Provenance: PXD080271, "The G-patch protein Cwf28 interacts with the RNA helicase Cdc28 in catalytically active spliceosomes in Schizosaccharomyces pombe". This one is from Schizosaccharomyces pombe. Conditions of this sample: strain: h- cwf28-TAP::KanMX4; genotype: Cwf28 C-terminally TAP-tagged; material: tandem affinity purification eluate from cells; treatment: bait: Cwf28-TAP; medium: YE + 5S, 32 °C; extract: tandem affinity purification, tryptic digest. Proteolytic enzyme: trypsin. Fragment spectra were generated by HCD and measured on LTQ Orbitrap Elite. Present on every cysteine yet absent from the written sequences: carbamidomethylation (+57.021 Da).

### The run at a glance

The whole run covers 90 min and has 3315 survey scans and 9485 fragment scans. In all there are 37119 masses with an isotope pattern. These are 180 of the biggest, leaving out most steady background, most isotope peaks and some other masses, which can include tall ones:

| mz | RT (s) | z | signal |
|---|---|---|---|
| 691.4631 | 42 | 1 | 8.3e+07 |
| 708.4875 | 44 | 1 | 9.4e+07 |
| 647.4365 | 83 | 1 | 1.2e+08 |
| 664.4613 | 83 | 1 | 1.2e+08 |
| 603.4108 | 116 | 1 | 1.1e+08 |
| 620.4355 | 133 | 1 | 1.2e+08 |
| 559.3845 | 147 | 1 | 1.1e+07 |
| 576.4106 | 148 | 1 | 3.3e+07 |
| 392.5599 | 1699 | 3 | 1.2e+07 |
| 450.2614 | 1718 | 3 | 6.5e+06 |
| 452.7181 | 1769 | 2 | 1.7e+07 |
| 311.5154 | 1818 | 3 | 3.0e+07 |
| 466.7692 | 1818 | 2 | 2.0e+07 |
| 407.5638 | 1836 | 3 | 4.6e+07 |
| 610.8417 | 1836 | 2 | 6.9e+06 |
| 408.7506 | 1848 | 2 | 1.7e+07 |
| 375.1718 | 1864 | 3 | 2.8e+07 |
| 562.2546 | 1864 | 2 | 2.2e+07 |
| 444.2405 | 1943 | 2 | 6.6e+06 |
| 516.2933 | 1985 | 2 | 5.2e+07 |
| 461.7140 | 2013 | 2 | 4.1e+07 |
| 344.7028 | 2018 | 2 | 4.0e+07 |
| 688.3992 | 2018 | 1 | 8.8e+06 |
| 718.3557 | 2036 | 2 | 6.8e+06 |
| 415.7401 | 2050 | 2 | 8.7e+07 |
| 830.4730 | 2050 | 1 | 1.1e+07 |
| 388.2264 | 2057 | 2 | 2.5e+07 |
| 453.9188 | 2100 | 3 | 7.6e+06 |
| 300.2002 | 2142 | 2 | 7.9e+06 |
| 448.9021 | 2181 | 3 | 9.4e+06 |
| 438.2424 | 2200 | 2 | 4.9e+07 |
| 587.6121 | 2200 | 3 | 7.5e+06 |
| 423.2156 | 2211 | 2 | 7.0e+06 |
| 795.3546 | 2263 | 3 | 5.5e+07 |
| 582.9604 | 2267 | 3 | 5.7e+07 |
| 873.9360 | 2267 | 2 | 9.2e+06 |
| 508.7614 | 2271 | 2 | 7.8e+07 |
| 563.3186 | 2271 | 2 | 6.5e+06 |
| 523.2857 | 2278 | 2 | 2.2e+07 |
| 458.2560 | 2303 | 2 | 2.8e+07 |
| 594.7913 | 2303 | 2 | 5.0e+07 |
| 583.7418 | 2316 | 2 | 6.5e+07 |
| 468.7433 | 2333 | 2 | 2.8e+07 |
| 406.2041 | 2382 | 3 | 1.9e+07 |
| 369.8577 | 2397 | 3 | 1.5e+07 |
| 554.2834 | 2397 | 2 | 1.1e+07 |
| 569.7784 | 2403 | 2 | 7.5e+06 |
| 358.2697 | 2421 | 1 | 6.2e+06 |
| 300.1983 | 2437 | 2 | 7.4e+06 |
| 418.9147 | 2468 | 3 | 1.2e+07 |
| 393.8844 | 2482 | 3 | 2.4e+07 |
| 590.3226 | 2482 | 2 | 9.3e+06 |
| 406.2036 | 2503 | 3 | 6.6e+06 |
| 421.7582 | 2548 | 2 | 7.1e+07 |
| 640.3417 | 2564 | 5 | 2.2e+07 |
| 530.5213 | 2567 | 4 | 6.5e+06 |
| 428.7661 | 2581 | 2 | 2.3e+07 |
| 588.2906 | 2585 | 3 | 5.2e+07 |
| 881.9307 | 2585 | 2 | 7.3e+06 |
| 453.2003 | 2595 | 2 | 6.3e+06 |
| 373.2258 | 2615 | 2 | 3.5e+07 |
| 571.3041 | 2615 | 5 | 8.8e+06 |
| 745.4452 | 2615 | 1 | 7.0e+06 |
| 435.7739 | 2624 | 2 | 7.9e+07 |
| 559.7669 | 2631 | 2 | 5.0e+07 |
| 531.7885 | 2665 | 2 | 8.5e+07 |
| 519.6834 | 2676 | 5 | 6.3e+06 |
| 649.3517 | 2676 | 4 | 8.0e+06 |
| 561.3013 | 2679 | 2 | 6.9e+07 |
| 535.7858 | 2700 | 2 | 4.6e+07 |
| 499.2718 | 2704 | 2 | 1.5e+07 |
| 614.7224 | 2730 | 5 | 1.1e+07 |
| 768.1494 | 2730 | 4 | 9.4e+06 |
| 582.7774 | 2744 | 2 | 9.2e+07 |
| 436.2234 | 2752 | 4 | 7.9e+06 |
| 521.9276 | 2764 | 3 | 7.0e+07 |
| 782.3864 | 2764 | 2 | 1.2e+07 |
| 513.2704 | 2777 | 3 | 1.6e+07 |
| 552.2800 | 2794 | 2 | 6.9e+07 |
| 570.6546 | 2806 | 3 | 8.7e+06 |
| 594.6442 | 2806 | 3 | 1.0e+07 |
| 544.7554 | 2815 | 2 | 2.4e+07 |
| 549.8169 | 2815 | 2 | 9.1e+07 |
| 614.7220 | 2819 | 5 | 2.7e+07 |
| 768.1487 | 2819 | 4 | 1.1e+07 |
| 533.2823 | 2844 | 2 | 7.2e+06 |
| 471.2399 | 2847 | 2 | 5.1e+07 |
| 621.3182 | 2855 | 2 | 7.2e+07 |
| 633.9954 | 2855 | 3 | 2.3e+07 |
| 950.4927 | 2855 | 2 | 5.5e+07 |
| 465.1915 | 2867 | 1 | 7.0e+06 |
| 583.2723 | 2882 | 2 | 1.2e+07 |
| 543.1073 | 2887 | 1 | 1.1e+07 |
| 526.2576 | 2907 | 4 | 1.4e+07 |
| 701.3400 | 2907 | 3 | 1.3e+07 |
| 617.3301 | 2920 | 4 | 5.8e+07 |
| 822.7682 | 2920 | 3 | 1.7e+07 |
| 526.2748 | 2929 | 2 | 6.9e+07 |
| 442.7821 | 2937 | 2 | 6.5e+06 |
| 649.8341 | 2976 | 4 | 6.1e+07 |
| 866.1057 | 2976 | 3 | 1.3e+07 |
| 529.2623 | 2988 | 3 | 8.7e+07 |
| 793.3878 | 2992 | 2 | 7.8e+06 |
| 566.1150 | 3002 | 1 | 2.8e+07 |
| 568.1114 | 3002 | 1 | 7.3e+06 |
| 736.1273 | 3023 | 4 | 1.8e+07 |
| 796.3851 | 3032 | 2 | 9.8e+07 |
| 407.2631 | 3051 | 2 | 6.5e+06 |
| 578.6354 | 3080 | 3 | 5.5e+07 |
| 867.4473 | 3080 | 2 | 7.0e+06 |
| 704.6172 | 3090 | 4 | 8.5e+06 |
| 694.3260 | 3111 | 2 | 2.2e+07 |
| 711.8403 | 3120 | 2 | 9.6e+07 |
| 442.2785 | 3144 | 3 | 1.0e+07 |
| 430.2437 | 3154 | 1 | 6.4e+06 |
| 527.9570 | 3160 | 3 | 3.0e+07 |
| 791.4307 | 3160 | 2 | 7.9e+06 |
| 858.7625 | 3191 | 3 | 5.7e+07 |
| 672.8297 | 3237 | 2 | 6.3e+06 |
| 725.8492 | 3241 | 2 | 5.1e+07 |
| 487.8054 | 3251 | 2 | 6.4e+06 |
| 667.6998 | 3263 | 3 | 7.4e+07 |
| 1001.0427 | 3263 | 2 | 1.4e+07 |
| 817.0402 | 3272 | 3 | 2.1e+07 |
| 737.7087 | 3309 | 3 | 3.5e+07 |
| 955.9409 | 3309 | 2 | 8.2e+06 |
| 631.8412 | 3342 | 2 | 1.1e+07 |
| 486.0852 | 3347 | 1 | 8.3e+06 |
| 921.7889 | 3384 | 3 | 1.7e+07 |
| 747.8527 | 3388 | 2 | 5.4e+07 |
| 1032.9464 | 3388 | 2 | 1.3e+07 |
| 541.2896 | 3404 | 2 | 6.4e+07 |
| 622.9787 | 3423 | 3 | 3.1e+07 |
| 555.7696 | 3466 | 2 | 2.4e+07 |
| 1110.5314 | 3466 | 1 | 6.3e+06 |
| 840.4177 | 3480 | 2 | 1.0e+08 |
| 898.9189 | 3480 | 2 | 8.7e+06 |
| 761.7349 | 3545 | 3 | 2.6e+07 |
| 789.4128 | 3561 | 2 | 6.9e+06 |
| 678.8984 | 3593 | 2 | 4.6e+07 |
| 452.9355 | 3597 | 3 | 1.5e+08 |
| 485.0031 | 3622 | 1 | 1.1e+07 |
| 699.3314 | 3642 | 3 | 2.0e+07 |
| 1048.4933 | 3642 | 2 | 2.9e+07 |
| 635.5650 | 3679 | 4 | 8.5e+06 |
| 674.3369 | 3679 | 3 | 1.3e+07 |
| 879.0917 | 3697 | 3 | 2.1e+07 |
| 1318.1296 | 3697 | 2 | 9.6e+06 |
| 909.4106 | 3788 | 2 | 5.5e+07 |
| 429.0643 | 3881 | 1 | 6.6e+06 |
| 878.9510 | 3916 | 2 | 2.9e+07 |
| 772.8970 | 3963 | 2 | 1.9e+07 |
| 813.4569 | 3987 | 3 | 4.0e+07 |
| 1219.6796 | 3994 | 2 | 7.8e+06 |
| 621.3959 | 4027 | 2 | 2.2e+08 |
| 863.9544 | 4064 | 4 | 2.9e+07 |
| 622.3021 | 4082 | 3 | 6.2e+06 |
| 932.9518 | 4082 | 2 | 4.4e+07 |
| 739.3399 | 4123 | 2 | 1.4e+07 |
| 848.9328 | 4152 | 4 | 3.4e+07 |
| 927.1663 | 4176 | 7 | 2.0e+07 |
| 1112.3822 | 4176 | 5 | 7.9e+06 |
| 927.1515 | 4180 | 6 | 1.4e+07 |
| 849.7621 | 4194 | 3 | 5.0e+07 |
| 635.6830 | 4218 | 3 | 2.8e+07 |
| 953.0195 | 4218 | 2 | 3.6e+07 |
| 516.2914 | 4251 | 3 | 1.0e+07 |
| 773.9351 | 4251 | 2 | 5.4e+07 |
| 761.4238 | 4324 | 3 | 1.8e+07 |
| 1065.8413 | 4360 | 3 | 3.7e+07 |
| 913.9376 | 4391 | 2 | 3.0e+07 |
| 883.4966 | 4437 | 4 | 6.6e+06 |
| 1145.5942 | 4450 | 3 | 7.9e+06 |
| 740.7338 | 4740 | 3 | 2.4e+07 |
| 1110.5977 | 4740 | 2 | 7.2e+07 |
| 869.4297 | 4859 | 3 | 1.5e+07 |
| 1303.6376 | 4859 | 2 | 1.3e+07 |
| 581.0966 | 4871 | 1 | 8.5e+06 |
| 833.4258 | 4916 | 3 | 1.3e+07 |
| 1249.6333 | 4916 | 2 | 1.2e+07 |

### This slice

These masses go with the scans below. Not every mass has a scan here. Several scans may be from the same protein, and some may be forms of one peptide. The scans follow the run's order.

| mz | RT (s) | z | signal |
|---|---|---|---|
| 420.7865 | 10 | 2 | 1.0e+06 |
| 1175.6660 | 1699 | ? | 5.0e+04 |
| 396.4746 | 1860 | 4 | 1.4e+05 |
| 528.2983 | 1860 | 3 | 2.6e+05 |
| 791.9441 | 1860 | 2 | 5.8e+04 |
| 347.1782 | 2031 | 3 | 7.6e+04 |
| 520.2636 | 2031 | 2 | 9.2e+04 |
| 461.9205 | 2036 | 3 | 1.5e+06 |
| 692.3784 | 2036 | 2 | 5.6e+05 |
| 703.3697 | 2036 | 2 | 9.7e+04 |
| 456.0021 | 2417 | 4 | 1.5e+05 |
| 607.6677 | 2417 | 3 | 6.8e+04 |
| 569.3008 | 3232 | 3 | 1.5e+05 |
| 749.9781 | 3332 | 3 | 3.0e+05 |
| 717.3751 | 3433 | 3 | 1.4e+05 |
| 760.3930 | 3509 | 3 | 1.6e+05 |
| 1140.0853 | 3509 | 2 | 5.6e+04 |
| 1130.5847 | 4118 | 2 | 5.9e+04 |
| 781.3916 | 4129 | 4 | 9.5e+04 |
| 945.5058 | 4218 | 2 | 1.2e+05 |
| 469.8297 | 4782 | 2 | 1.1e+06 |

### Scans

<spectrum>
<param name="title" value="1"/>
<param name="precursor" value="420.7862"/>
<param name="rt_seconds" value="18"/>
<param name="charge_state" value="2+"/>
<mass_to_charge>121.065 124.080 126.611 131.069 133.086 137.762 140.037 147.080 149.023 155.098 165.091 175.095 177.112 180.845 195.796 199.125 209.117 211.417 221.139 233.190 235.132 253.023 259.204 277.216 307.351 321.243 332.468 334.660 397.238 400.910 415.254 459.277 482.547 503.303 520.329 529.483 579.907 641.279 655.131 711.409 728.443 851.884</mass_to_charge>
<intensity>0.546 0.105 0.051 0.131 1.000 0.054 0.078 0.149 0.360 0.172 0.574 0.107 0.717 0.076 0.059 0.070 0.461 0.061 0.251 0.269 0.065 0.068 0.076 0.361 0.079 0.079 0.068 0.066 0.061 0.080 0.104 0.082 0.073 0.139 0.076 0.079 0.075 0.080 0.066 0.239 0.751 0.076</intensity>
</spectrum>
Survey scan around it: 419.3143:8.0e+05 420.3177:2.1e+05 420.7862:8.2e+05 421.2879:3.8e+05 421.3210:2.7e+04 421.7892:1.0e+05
Top candidate: unknown

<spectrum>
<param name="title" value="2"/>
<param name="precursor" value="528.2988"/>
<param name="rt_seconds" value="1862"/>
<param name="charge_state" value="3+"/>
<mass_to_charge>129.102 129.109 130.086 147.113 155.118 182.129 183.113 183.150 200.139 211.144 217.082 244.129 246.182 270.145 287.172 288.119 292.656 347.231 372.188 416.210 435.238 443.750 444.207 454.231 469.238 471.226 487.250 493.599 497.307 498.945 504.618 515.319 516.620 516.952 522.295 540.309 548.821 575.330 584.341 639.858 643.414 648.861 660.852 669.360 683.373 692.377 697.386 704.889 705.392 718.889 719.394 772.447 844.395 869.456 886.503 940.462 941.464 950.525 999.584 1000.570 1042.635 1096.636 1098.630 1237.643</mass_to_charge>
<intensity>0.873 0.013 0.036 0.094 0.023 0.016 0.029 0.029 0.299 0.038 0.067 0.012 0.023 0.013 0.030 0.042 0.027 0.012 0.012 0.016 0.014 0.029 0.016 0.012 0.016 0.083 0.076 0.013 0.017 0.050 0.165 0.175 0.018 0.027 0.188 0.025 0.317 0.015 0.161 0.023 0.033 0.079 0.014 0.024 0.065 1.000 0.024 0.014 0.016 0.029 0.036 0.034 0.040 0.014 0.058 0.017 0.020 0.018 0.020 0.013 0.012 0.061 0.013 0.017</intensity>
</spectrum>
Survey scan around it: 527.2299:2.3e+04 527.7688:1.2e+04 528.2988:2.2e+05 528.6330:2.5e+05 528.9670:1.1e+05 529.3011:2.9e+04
Top candidate: AKSEAPLNEKPATVK
Probability correct: 99%
Other candidates: none
Protein: Small ribosomal subunit protein uS19B (rps1502, Q9UTQ6)
Labelled peaks: 129.102 is y1-H2O; 130.086 is y1-NH3; 147.113 is y1; 182.129 is b2-H2O; 183.113 is b2-NH3; 183.150 is int PL-CO; 200.139 is b2; 211.144 is int PL; 217.082 is int SE; 244.129 is b5++; 246.182 is y2; 270.145 is b3-NH3; 287.172 is b3; 288.119 is int SEA; 292.656 is b6++; 347.231 is y3; 372.188 is int NEK; 416.210 is b4; 435.238 is y8-NH3++; 443.750 is y8++; 454.231 is int PLNE; 469.238 is b5-H2O; 487.250 is b5; 497.307 is y5-H2O; 504.618 is y14+++; 515.319 is y5; 522.295 is prec-H2O+++; 540.309 is y10-NH3++; 548.821 is y10++; 575.330 is y11-H2O++; 584.341 is y11++; 639.858 is y12-H2O++; 643.414 is y6; 648.861 is y12++; 669.360 is b13++; 683.373 is y13-H2O++; 692.377 is y13++; 697.386 is b7; 718.889 is b14++; 719.394 is b14++ isotope; 886.503 is y8; 999.584 is y9; 1096.636 is y10

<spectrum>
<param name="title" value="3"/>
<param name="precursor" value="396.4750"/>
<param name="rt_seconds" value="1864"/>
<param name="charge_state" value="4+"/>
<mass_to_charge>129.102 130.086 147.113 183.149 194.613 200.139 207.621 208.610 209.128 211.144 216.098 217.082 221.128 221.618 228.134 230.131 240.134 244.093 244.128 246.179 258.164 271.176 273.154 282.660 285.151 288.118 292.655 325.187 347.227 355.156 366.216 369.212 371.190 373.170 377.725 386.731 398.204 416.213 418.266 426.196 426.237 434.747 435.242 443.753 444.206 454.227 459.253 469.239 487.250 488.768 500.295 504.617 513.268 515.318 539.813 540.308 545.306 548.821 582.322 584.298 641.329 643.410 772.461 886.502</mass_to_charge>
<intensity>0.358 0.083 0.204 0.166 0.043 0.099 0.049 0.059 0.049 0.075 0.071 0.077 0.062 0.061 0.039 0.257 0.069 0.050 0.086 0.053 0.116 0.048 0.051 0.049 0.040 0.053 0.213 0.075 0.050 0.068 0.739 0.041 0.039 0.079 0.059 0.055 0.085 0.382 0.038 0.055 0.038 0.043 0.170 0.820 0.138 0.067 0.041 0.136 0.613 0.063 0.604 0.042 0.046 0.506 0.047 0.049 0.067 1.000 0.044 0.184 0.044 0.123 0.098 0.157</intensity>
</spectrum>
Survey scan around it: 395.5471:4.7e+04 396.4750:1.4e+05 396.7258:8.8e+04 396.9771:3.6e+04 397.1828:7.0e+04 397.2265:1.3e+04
The same neutral mass as scan 2, at another charge and at about the same time. Recurring here: that scan's y2, y3, y5, y6, y8, y8++, y10++ and y14+++.
Top candidate: AKSEAPLNEKPATVK
Probability correct: 99%
Other candidates: none
Protein: Small ribosomal subunit protein uS19B (rps1502, Q9UTQ6)
Labelled peaks: 129.102 is y1-H2O; 130.086 is y1-NH3; 147.113 is y1; 183.149 is int PL-CO; 200.139 is b2; 208.610 is b4++; 211.144 is int PL; 216.098 is int NE-CO; 217.082 is int SE; 228.134 is int LN; 244.093 is int NE; 244.128 is b5++; 246.179 is y2; 258.164 is y5++; 288.118 is int SEA; 292.655 is b6++; 325.187 is int PLN; 347.227 is y3; 366.216 is y10+++; 369.212 is int PATV; 377.725 is y7-H2O++; 386.731 is y7++; 398.204 is b4-H2O; 416.213 is b4; 418.266 is y4; 426.237 is int EKPA; 434.747 is y8-H2O++; 435.242 is y8-NH3++; 443.753 is y8++; 454.227 is int PLNE; 459.253 is a5; 469.239 is b5-H2O; 487.250 is b5; 500.295 is y9++; 504.617 is y14+++; 515.318 is y5; 539.813 is y10-H2O++; 540.308 is y10-NH3++; 548.821 is y10++; 582.322 is int PLNEK; 584.298 is b6; 643.410 is y6; 772.461 is y7; 886.502 is y8

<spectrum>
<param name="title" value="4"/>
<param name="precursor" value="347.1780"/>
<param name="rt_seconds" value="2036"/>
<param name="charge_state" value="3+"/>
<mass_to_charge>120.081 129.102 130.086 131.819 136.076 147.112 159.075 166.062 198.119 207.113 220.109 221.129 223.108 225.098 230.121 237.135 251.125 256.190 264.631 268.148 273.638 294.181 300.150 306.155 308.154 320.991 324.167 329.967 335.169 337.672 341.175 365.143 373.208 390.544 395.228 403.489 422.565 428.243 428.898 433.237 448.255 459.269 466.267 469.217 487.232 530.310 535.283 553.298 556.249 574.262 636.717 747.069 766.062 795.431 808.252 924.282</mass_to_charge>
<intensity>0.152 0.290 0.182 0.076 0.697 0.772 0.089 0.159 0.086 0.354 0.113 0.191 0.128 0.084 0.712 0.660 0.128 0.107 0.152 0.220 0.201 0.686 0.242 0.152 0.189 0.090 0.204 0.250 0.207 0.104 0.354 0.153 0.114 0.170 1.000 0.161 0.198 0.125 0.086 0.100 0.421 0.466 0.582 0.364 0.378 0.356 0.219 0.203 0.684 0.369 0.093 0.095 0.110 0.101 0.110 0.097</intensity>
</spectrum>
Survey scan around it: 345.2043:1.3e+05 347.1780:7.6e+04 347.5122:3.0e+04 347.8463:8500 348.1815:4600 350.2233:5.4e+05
Top candidate: VHSYSATFK
Probability correct: 99%
Other candidates: none
Protein: Casein kinase II subunit beta (ckb1, P40232)
Labelled peaks: 120.081 is immonium F; 129.102 is y1-H2O; 130.086 is y1-NH3; 136.076 is immonium Y; 147.112 is y1; 159.075 is int SA; 198.119 is y3++; 225.098 is int HS; 237.135 is b2; 268.148 is y5-H2O++; 294.181 is y2; 306.155 is b3-H2O; 324.167 is b3; 341.175 is prec-H2O+++; 395.228 is y3; 448.255 is y4-H2O; 466.267 is y4; 469.217 is b4-H2O; 487.232 is b4; 535.283 is y5-H2O; 553.298 is y5; 556.249 is b5-H2O; 574.262 is b5

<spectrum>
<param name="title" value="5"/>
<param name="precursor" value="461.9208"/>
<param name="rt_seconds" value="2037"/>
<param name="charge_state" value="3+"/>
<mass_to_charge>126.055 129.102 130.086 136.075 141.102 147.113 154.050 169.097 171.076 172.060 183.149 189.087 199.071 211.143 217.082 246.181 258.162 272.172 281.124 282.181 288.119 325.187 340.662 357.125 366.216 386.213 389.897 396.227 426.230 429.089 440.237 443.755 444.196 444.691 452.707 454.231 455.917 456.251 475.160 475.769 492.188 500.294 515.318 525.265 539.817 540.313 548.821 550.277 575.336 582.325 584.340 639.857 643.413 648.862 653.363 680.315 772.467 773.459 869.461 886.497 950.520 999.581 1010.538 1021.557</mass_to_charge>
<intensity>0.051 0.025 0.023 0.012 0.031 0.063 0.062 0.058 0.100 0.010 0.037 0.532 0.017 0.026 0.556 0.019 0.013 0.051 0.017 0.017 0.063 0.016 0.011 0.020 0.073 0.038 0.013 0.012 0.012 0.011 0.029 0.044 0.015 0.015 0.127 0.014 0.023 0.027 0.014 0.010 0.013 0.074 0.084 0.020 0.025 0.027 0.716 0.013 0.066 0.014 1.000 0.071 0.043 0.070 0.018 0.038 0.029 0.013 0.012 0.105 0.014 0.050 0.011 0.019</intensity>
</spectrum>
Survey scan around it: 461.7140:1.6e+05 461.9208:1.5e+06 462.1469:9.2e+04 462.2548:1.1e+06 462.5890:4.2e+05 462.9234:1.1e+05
Relative to scan 3, this peptide measures about 199.13 Da lighter. Recurring here: scan 3's y5, y5++, y6, y8, y8++, y9++, y10++ and y10+++. Shifted by that mass: scan 3's b4 to 217.082 (b2 here), b5 to 288.119 (b3 here).
Top candidate: SEAPLNEKPATVK
Probability correct: 99%
Other candidates: none
Protein: Small ribosomal subunit protein uS19B (rps1502, Q9UTQ6)
Labelled peaks: 129.102 is y1-H2O; 130.086 is y1-NH3; 141.102 is int AP-CO; 147.113 is y1; 169.097 is int AP; 183.149 is int PL-CO; 189.087 is a2; 199.071 is b2-H2O; 211.143 is int PL; 217.082 is b2; 246.181 is y2; 258.162 is y5++; 282.181 is int APL; 288.119 is b3; 325.187 is int PLN; 366.216 is y10+++; 389.897 is y11+++; 396.227 is int APLN; 443.755 is y8++; 454.231 is int PLNE; 455.917 is prec-H2O+++; 456.251 is prec-H2O+++ isotope; 500.294 is y9++; 515.318 is y5; 539.817 is y10-H2O++; 540.313 is y10-NH3++; 548.821 is y10++; 575.336 is y11-H2O++; 582.325 is int PLNEK; 584.340 is y11++; 639.857 is y12-H2O++; 643.413 is y6; 648.862 is y12++; 886.497 is y8; 999.581 is y9

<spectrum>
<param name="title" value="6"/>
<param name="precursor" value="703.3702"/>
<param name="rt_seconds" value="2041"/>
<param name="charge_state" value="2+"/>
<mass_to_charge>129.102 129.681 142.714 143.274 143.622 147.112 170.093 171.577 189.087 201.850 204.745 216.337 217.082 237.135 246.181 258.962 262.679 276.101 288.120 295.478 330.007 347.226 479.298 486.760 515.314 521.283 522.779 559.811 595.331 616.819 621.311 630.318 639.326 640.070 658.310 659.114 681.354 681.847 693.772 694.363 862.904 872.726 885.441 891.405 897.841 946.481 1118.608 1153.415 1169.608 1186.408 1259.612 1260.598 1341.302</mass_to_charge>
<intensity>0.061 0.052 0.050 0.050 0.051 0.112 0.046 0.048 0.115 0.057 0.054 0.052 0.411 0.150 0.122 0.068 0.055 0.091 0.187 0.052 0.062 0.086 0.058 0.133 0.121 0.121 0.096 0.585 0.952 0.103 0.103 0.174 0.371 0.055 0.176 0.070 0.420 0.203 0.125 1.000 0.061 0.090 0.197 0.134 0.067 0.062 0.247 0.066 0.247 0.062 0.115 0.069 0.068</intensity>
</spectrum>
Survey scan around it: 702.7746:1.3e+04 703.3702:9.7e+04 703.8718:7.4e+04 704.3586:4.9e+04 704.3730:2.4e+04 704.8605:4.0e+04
Compared with scan 5, the neutral mass is about 21.99 Da heavier. Shared peaks include scan 5's b2, b3, y1, y2 and y5. Moved by the same mass, divided by the ion's charge: scan 5's y10++ to 559.811, y11++ to 595.331.
Top candidate: SEAPLNEKPATVK, carrying a sodium ion in place of a proton (+21.982 Da) at an undetermined site
Probability correct: 90%
Other candidates: none
Protein: Small ribosomal subunit protein uS19B (rps1502, Q9UTQ6)
Labelled peaks: 129.102 is y1-H2O; 147.112 is y1; 189.087 is a2; 217.082 is b2; 246.181 is y2; 288.120 is b3; 347.226 is y3; 515.314 is y5; 559.811 is y10++; 595.331 is y11++; 621.311 is b12-H2O++; 630.318 is b12++; 694.363 is prec-H2O++; 891.405 is b8; 1118.608 is y10; 1259.612 is b12

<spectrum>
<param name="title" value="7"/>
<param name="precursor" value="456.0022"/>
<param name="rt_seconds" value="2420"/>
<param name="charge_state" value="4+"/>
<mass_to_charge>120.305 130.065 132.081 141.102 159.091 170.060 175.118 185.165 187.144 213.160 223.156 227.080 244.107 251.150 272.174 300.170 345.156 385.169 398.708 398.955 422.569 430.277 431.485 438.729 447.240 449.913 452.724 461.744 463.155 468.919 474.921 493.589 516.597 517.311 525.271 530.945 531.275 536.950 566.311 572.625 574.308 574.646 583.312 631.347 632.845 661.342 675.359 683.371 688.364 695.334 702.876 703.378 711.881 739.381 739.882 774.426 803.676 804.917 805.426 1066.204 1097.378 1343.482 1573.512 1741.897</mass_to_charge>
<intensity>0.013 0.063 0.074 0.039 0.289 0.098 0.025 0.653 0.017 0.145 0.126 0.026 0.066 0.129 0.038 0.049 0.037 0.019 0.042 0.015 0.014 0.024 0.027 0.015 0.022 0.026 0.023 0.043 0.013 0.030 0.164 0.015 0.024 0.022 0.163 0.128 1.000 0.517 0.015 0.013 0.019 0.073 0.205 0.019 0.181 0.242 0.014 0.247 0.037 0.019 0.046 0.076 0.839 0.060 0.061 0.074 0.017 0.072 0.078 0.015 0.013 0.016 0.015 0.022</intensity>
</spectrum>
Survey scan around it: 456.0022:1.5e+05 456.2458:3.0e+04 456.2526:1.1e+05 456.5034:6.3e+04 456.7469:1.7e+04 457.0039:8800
Top candidate: VIWGTVSRPHGNSGVVR
Probability correct: 99%
Other candidates: none
Protein: Large ribosomal subunit protein eL33A (rpl35b, Q9USX4)
Labelled peaks: 159.091 is immonium W; 175.118 is y1; 185.165 is a2; 213.160 is b2; 244.107 is int WG; 272.174 is int IW-CO; 300.170 is int IW; 345.156 is int WGT; 430.277 is y4; 461.744 is y9++; 474.921 is y14+++; 517.311 is y5; 531.275 is y10-NH3++; 536.950 is y15+++; 574.308 is y11-H2O++; 574.646 is y16+++; 583.312 is y11++; 631.347 is y6; 632.845 is y12++; 683.371 is y13++; 688.364 is y7; 702.876 is y14-H2O++; 703.378 is y14-NH3++; 711.881 is y14++; 804.917 is y15++

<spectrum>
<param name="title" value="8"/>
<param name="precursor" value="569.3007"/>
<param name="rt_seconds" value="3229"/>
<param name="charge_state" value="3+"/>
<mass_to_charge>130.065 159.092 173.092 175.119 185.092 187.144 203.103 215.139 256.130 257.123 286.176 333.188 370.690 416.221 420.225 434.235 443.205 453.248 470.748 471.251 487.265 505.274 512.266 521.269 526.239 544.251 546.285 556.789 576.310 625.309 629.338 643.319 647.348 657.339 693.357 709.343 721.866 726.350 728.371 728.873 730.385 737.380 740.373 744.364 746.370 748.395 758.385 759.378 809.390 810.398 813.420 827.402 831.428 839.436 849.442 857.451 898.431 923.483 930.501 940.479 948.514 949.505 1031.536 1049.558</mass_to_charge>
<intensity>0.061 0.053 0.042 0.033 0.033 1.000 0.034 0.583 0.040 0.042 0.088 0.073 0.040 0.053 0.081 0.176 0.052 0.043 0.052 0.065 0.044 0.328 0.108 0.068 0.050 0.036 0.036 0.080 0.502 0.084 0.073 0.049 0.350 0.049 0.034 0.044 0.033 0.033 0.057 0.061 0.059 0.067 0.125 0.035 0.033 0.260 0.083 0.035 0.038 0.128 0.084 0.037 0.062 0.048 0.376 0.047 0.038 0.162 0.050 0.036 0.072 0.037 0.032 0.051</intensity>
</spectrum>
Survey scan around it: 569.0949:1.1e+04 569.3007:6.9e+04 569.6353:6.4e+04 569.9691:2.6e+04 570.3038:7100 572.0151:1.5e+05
Top candidate: TLAGGAWTVTTAAATSAR
Probability correct: 99%
Other candidates: none
Protein: Large ribosomal subunit protein eL43B (rpl4302, O94686)
Labelled peaks: 159.092 is immonium W; 173.092 is int TA; 175.119 is y1; 185.092 is int TT-H2O; 187.144 is a2; 203.103 is int TT; 215.139 is b2; 257.123 is int AGGA; 286.176 is b3; 333.188 is y3; 416.221 is y4-H2O; 434.235 is y4; 453.248 is b6-H2O; 471.251 is b6; 487.265 is y5-H2O; 505.274 is y5; 576.310 is y6; 629.338 is y7-H2O; 647.348 is y7; 657.339 is b7; 730.385 is y8-H2O; 737.380 is y16-H2O++; 740.373 is b8-H2O; 748.395 is y8; 758.385 is b8; 831.428 is y9-H2O; 839.436 is b9-H2O; 849.442 is y9; 857.451 is b9; 930.501 is y10-H2O; 948.514 is y10; 1049.558 is y11

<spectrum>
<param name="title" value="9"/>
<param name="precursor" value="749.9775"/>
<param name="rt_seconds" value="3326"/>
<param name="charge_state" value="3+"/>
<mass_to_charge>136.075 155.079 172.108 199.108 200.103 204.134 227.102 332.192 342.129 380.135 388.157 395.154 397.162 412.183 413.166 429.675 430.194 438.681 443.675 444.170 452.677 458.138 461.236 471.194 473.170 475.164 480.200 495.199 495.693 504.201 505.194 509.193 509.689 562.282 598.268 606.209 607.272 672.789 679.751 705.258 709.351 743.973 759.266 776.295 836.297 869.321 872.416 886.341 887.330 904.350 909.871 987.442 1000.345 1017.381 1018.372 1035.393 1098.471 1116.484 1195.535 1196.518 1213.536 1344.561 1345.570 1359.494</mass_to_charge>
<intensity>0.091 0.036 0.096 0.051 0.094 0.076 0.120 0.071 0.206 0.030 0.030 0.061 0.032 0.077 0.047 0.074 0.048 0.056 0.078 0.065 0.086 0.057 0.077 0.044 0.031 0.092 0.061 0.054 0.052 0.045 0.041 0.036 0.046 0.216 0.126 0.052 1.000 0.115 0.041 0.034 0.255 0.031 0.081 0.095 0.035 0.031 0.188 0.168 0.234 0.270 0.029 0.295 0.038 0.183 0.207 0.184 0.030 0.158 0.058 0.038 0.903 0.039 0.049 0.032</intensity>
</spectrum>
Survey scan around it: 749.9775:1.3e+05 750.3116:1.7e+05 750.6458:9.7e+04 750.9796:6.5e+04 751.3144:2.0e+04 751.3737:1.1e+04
Top candidate: unknown

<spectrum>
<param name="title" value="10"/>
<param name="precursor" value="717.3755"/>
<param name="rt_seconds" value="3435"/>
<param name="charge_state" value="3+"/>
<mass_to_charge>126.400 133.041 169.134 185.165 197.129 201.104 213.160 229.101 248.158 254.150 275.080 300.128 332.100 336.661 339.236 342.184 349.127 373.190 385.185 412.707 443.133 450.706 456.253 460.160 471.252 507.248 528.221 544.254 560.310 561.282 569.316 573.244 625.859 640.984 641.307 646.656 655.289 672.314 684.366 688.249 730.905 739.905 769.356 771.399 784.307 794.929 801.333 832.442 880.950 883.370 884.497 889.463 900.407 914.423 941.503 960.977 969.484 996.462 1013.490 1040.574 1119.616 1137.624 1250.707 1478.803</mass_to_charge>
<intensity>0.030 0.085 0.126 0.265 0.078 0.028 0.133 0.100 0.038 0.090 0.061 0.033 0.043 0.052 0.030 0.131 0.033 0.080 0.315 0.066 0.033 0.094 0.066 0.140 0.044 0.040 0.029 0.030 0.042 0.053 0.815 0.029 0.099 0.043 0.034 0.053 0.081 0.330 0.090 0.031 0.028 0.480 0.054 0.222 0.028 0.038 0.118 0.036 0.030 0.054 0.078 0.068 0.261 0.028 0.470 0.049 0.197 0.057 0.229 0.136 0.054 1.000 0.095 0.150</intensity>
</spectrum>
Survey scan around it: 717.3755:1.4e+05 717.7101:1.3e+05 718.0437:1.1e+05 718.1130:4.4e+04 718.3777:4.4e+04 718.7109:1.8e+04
Top candidate: VLCNGQPMLPVGLSDIAHTK
Probability correct: 99%
Other candidates: none
Protein: Casein kinase II subunit beta (ckb1, P40232)
Labelled peaks: 133.041 is immonium C(cam); 169.134 is int PV-CO; 185.165 is a2; 197.129 is int PV; 201.104 is int PM-CO; 213.160 is b2; 229.101 is int PM; 248.158 is y2; 254.150 is int PVG; 275.080 is int CN; 300.128 is int NGQ; 332.100 is int CNG; 342.184 is int PML; 373.190 is b3; 456.253 is y4; 460.160 is int CNGQ; 471.252 is y9++; 544.254 is b5; 560.310 is y11-H2O++; 569.316 is y11++; 625.859 is y12++; 646.656 is y18+++; 655.289 is b6-NH3; 672.314 is b6; 684.366 is y6; 730.905 is y14-H2O++; 739.905 is y14++; 771.399 is y7; 794.929 is y15-H2O++; 832.442 is y16++; 880.950 is y17-NH3++; 889.463 is y17++; 900.407 is b8; 941.503 is y9; 960.977 is y18-NH3++; 969.484 is y18++; 996.462 is b9-NH3; 1013.490 is b9; 1040.574 is y10; 1119.616 is y11-H2O; 1137.624 is y11; 1250.707 is y12; 1478.803 is y14

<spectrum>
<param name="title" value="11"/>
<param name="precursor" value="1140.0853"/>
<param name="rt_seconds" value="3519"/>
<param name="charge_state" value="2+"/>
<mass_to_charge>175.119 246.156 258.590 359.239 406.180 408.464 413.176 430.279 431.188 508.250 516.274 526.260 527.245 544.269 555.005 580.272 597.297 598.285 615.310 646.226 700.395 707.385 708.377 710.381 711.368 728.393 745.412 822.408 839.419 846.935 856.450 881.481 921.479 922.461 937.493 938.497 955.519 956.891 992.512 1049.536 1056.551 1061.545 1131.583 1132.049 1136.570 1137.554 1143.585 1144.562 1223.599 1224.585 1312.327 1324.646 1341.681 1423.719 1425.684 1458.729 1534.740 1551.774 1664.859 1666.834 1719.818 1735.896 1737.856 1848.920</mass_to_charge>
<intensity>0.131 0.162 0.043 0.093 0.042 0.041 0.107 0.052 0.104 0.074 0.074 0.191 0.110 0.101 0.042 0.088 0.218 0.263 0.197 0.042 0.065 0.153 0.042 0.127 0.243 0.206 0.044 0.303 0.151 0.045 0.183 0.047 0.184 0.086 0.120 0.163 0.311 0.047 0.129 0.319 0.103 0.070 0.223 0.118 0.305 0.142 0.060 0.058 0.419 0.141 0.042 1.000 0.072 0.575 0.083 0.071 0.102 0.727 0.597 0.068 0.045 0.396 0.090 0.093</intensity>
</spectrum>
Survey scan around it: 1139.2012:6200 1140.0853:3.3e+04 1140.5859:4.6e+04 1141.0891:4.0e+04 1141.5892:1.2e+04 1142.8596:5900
Top candidate: SAGNTLALQVTSSGAVDYNAIAR
Probability correct: 99%
Other candidates: none
Protein: Pre-mRNA-processing protein 45 (prp45, Q09882)
Labelled peaks: 175.119 is y1; 246.156 is y2; 359.239 is y3; 413.176 is b5-H2O; 430.279 is y4; 431.188 is b5; 516.274 is a6; 526.260 is b6-H2O; 527.245 is b6-NH3; 544.269 is b6; 597.297 is b7-H2O; 598.285 is b7-NH3; 615.310 is b7; 700.395 is a8; 707.385 is y6; 710.381 is b8-H2O; 711.368 is b8-NH3; 728.393 is b8; 822.408 is y7; 839.419 is b9-NH3; 856.450 is b9; 921.479 is y8; 938.497 is b10-NH3; 955.519 is b10; 992.512 is y9; 1049.536 is y10; 1136.570 is y11; 1223.599 is y12; 1324.646 is y13; 1423.719 is y14; 1534.740 is y15-NH3; 1551.774 is y15; 1664.859 is y16; 1735.896 is y17

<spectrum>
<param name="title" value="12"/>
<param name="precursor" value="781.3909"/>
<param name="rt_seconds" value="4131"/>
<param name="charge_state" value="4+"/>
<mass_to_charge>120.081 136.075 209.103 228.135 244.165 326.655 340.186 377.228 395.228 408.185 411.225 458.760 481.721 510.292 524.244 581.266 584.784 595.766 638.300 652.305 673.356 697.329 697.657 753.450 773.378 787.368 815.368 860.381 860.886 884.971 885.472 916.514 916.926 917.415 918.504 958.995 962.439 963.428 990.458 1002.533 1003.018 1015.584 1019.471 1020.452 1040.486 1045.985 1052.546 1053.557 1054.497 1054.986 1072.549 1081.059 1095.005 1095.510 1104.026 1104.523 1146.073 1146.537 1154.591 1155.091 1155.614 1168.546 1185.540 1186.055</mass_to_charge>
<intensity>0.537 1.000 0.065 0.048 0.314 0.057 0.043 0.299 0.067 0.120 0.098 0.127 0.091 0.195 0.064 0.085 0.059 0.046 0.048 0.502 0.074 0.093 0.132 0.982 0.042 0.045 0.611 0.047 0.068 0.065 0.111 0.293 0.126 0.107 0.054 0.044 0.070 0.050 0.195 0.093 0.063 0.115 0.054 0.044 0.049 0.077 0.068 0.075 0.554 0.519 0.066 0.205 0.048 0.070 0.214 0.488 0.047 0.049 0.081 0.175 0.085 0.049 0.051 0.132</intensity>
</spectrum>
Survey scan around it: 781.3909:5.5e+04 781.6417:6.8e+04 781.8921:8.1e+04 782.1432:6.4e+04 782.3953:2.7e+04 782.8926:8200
Top candidate: HASIDGAYFGTSFPHMLFQVYPELAVPK
Probability correct: 99%
Other candidates: none
Protein: Casein kinase II subunit beta (ckb1, P40232)
Labelled peaks: 120.081 is immonium F; 136.075 is immonium Y; 209.103 is b2; 228.135 is int QV; 244.165 is y2; 326.655 is b7++; 340.186 is int PEL; 377.228 is y7++; 408.185 is b8++; 411.225 is int PELA; 458.760 is y8++; 481.721 is b9++; 510.292 is int PELAV; 524.244 is b5; 581.266 is b6; 652.305 is b7; 753.450 is y7; 787.368 is a8; 815.368 is b8; 860.381 is b16++; 860.886 is b16++ isotope; 884.971 is y15++; 885.472 is y15++ isotope; 916.514 is y8; 916.926 is b17++; 962.439 is b9; 990.458 is b18++; 1015.584 is y9; 1045.985 is b19-NH3++; 1052.546 is y18++; 1054.497 is b19++; 1072.549 is y19-NH3++; 1081.059 is y19++; 1095.005 is b20-H2O++; 1095.510 is b20-NH3++; 1104.026 is b20++; 1104.523 is b20++ isotope; 1146.073 is y20-NH3++; 1154.591 is y20++; 1155.091 is y20++ isotope; 1185.540 is b21++

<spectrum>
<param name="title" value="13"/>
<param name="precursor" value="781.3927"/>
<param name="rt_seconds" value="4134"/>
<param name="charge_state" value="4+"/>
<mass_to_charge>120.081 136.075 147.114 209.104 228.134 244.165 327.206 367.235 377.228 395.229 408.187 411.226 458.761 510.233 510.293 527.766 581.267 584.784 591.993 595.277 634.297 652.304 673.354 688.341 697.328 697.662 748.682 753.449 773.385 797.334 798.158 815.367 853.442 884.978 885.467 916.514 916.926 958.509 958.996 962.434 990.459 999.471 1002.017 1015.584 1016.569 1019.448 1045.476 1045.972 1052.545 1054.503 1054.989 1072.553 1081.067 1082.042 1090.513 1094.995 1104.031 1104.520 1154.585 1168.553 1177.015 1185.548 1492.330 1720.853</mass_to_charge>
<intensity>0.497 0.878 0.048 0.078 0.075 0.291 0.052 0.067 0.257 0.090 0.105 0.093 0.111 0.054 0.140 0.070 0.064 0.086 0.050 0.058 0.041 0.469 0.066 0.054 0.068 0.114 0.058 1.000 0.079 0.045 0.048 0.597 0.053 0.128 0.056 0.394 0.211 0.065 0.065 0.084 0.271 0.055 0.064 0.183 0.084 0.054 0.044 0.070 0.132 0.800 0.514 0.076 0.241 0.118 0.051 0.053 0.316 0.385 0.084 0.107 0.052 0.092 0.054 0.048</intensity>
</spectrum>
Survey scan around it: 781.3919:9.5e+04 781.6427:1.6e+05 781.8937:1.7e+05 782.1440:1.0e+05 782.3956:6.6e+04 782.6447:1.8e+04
Same precursor as scan 12 and at about the same time. Shared peaks include scan 12's y7++, y8, y8++, y9, y15++, y18++, y19++ and y20++.
Top candidate: HASIDGAYFGTSFPHMLFQVYPELAVPK
Probability correct: 99%
Other candidates: none
Protein: Casein kinase II subunit beta (ckb1, P40232)
Labelled peaks: 120.081 is immonium F; 136.075 is immonium Y; 147.114 is y1; 209.104 is b2; 228.134 is int QV; 244.165 is y2; 377.228 is y7++; 408.187 is b8++; 411.226 is int PELA; 458.761 is y8++; 510.233 is b10++; 510.293 is int PELAV; 581.267 is b6; 634.297 is b7-H2O; 652.304 is b7; 753.449 is y7; 815.367 is b8; 884.978 is y15++; 916.514 is y8; 916.926 is b17++; 958.509 is y16++; 962.434 is b9; 990.459 is b18++; 1002.017 is y17++; 1015.584 is y9; 1019.448 is b10; 1045.476 is b19-H2O++; 1045.972 is b19-NH3++; 1052.545 is y18++; 1054.503 is b19++; 1072.553 is y19-NH3++; 1081.067 is y19++; 1104.031 is b20++; 1154.585 is y20++; 1185.548 is b21++

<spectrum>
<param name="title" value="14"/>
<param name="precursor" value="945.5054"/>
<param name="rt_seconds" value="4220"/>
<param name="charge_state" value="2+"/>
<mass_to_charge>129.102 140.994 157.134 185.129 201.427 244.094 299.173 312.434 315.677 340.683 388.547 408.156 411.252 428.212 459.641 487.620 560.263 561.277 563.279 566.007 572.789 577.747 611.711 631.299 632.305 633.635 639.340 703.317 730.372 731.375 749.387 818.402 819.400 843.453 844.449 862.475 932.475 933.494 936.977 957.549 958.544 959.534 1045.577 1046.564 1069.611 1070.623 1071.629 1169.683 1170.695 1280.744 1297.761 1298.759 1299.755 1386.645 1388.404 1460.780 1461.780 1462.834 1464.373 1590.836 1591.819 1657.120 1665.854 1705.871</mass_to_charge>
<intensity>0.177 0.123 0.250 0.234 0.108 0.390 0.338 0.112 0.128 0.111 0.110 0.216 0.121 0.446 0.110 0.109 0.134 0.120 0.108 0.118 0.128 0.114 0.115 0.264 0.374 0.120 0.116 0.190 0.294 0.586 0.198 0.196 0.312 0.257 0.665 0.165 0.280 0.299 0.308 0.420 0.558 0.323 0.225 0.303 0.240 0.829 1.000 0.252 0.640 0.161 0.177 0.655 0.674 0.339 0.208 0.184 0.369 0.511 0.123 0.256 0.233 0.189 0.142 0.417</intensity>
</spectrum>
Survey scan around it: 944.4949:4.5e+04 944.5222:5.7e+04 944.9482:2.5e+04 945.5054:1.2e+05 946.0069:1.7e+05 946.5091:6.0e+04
Top candidate: LANGDTMRSAIKQIASGR via the M+1 peak
Probability correct: 25%
Other candidates: none
Protein: Glutamate synthase [NADH] (glt1, Q9C102), if the peptide is right
Labelled peaks: 157.134 is a2; 185.129 is b2; 299.173 is b3; 703.317 is b7; 1169.683 is y11-NH3; 1170.695 is y11-NH3 isotope; 1299.755 is y12-H2O; 1590.836 is y15

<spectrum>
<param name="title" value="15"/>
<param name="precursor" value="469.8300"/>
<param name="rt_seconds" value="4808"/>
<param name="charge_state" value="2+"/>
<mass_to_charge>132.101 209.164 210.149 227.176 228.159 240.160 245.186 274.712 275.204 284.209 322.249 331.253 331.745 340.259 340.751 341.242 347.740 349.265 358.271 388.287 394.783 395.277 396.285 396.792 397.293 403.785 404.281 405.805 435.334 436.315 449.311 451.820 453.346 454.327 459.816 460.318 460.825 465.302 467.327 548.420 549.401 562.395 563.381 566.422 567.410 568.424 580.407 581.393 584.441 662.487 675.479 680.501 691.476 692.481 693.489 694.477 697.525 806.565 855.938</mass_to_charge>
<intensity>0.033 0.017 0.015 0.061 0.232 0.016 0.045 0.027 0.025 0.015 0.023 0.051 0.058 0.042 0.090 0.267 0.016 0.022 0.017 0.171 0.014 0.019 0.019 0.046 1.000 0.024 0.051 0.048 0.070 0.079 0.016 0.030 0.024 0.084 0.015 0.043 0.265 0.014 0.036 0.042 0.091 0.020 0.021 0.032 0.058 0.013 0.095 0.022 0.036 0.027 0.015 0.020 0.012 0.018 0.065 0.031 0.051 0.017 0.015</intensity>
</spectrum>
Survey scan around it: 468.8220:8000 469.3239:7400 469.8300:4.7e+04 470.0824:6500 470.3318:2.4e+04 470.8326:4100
Top candidate: no peptide assigned

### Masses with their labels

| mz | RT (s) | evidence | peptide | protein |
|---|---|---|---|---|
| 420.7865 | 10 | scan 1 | unlabelled | - |
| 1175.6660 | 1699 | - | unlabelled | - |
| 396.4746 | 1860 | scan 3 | AKSEAPLNEKPATVK | rps1502 |
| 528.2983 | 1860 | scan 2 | AKSEAPLNEKPATVK | rps1502 |
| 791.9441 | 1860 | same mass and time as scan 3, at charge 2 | AKSEAPLNEKPATVK | rps1502 |
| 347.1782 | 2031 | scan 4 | VHSYSATFK | ckb1 |
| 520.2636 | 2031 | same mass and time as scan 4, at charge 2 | VHSYSATFK | ckb1 |
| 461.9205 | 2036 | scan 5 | SEAPLNEKPATVK | rps1502 |
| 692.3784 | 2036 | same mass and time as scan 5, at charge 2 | SEAPLNEKPATVK | rps1502 |
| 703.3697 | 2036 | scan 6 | SEAPLNEKPATVK, carrying a sodium ion in place of a proton (+21.982 Da) at an undetermined site | rps1502 |
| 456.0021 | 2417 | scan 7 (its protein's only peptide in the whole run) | VIWGTVSRPHGNSGVVR | rpl35b (rests on one peptide) |
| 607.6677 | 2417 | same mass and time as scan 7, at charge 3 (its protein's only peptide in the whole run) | VIWGTVSRPHGNSGVVR | rpl35b (rests on one peptide) |
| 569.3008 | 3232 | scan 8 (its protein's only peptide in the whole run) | TLAGGAWTVTTAAATSAR | rpl4302 (rests on one peptide) |
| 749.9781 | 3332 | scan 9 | unlabelled | - |
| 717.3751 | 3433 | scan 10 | VLCNGQPMLPVGLSDIAHTK | ckb1 |
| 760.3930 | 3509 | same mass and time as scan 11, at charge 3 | SAGNTLALQVTSSGAVDYNAIAR | prp45 |
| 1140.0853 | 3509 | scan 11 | SAGNTLALQVTSSGAVDYNAIAR | prp45 |
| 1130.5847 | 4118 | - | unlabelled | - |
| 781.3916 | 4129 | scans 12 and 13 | HASIDGAYFGTSFPHMLFQVYPELAVPK | ckb1 |
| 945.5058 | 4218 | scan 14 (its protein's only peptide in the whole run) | LANGDTMRSAIKQIASGR via the M+1 peak (only a guess) | glt1, if the peptide is right (rests on one peptide) |
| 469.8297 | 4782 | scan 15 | unlabelled | - |

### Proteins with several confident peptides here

- Scans 2, 3, 5 and 6: 2 peptides of Small ribosomal subunit protein uS19B (rps1502, Q9UTQ6). These scans cover residues 72-86 of its 154 residues.
- Scans 4, 10, 12 and 13: 3 peptides of Casein kinase II subunit beta (ckb1, P40232). These scans cover residues 116-135, 155-182 and 196-204 of its 231 residues.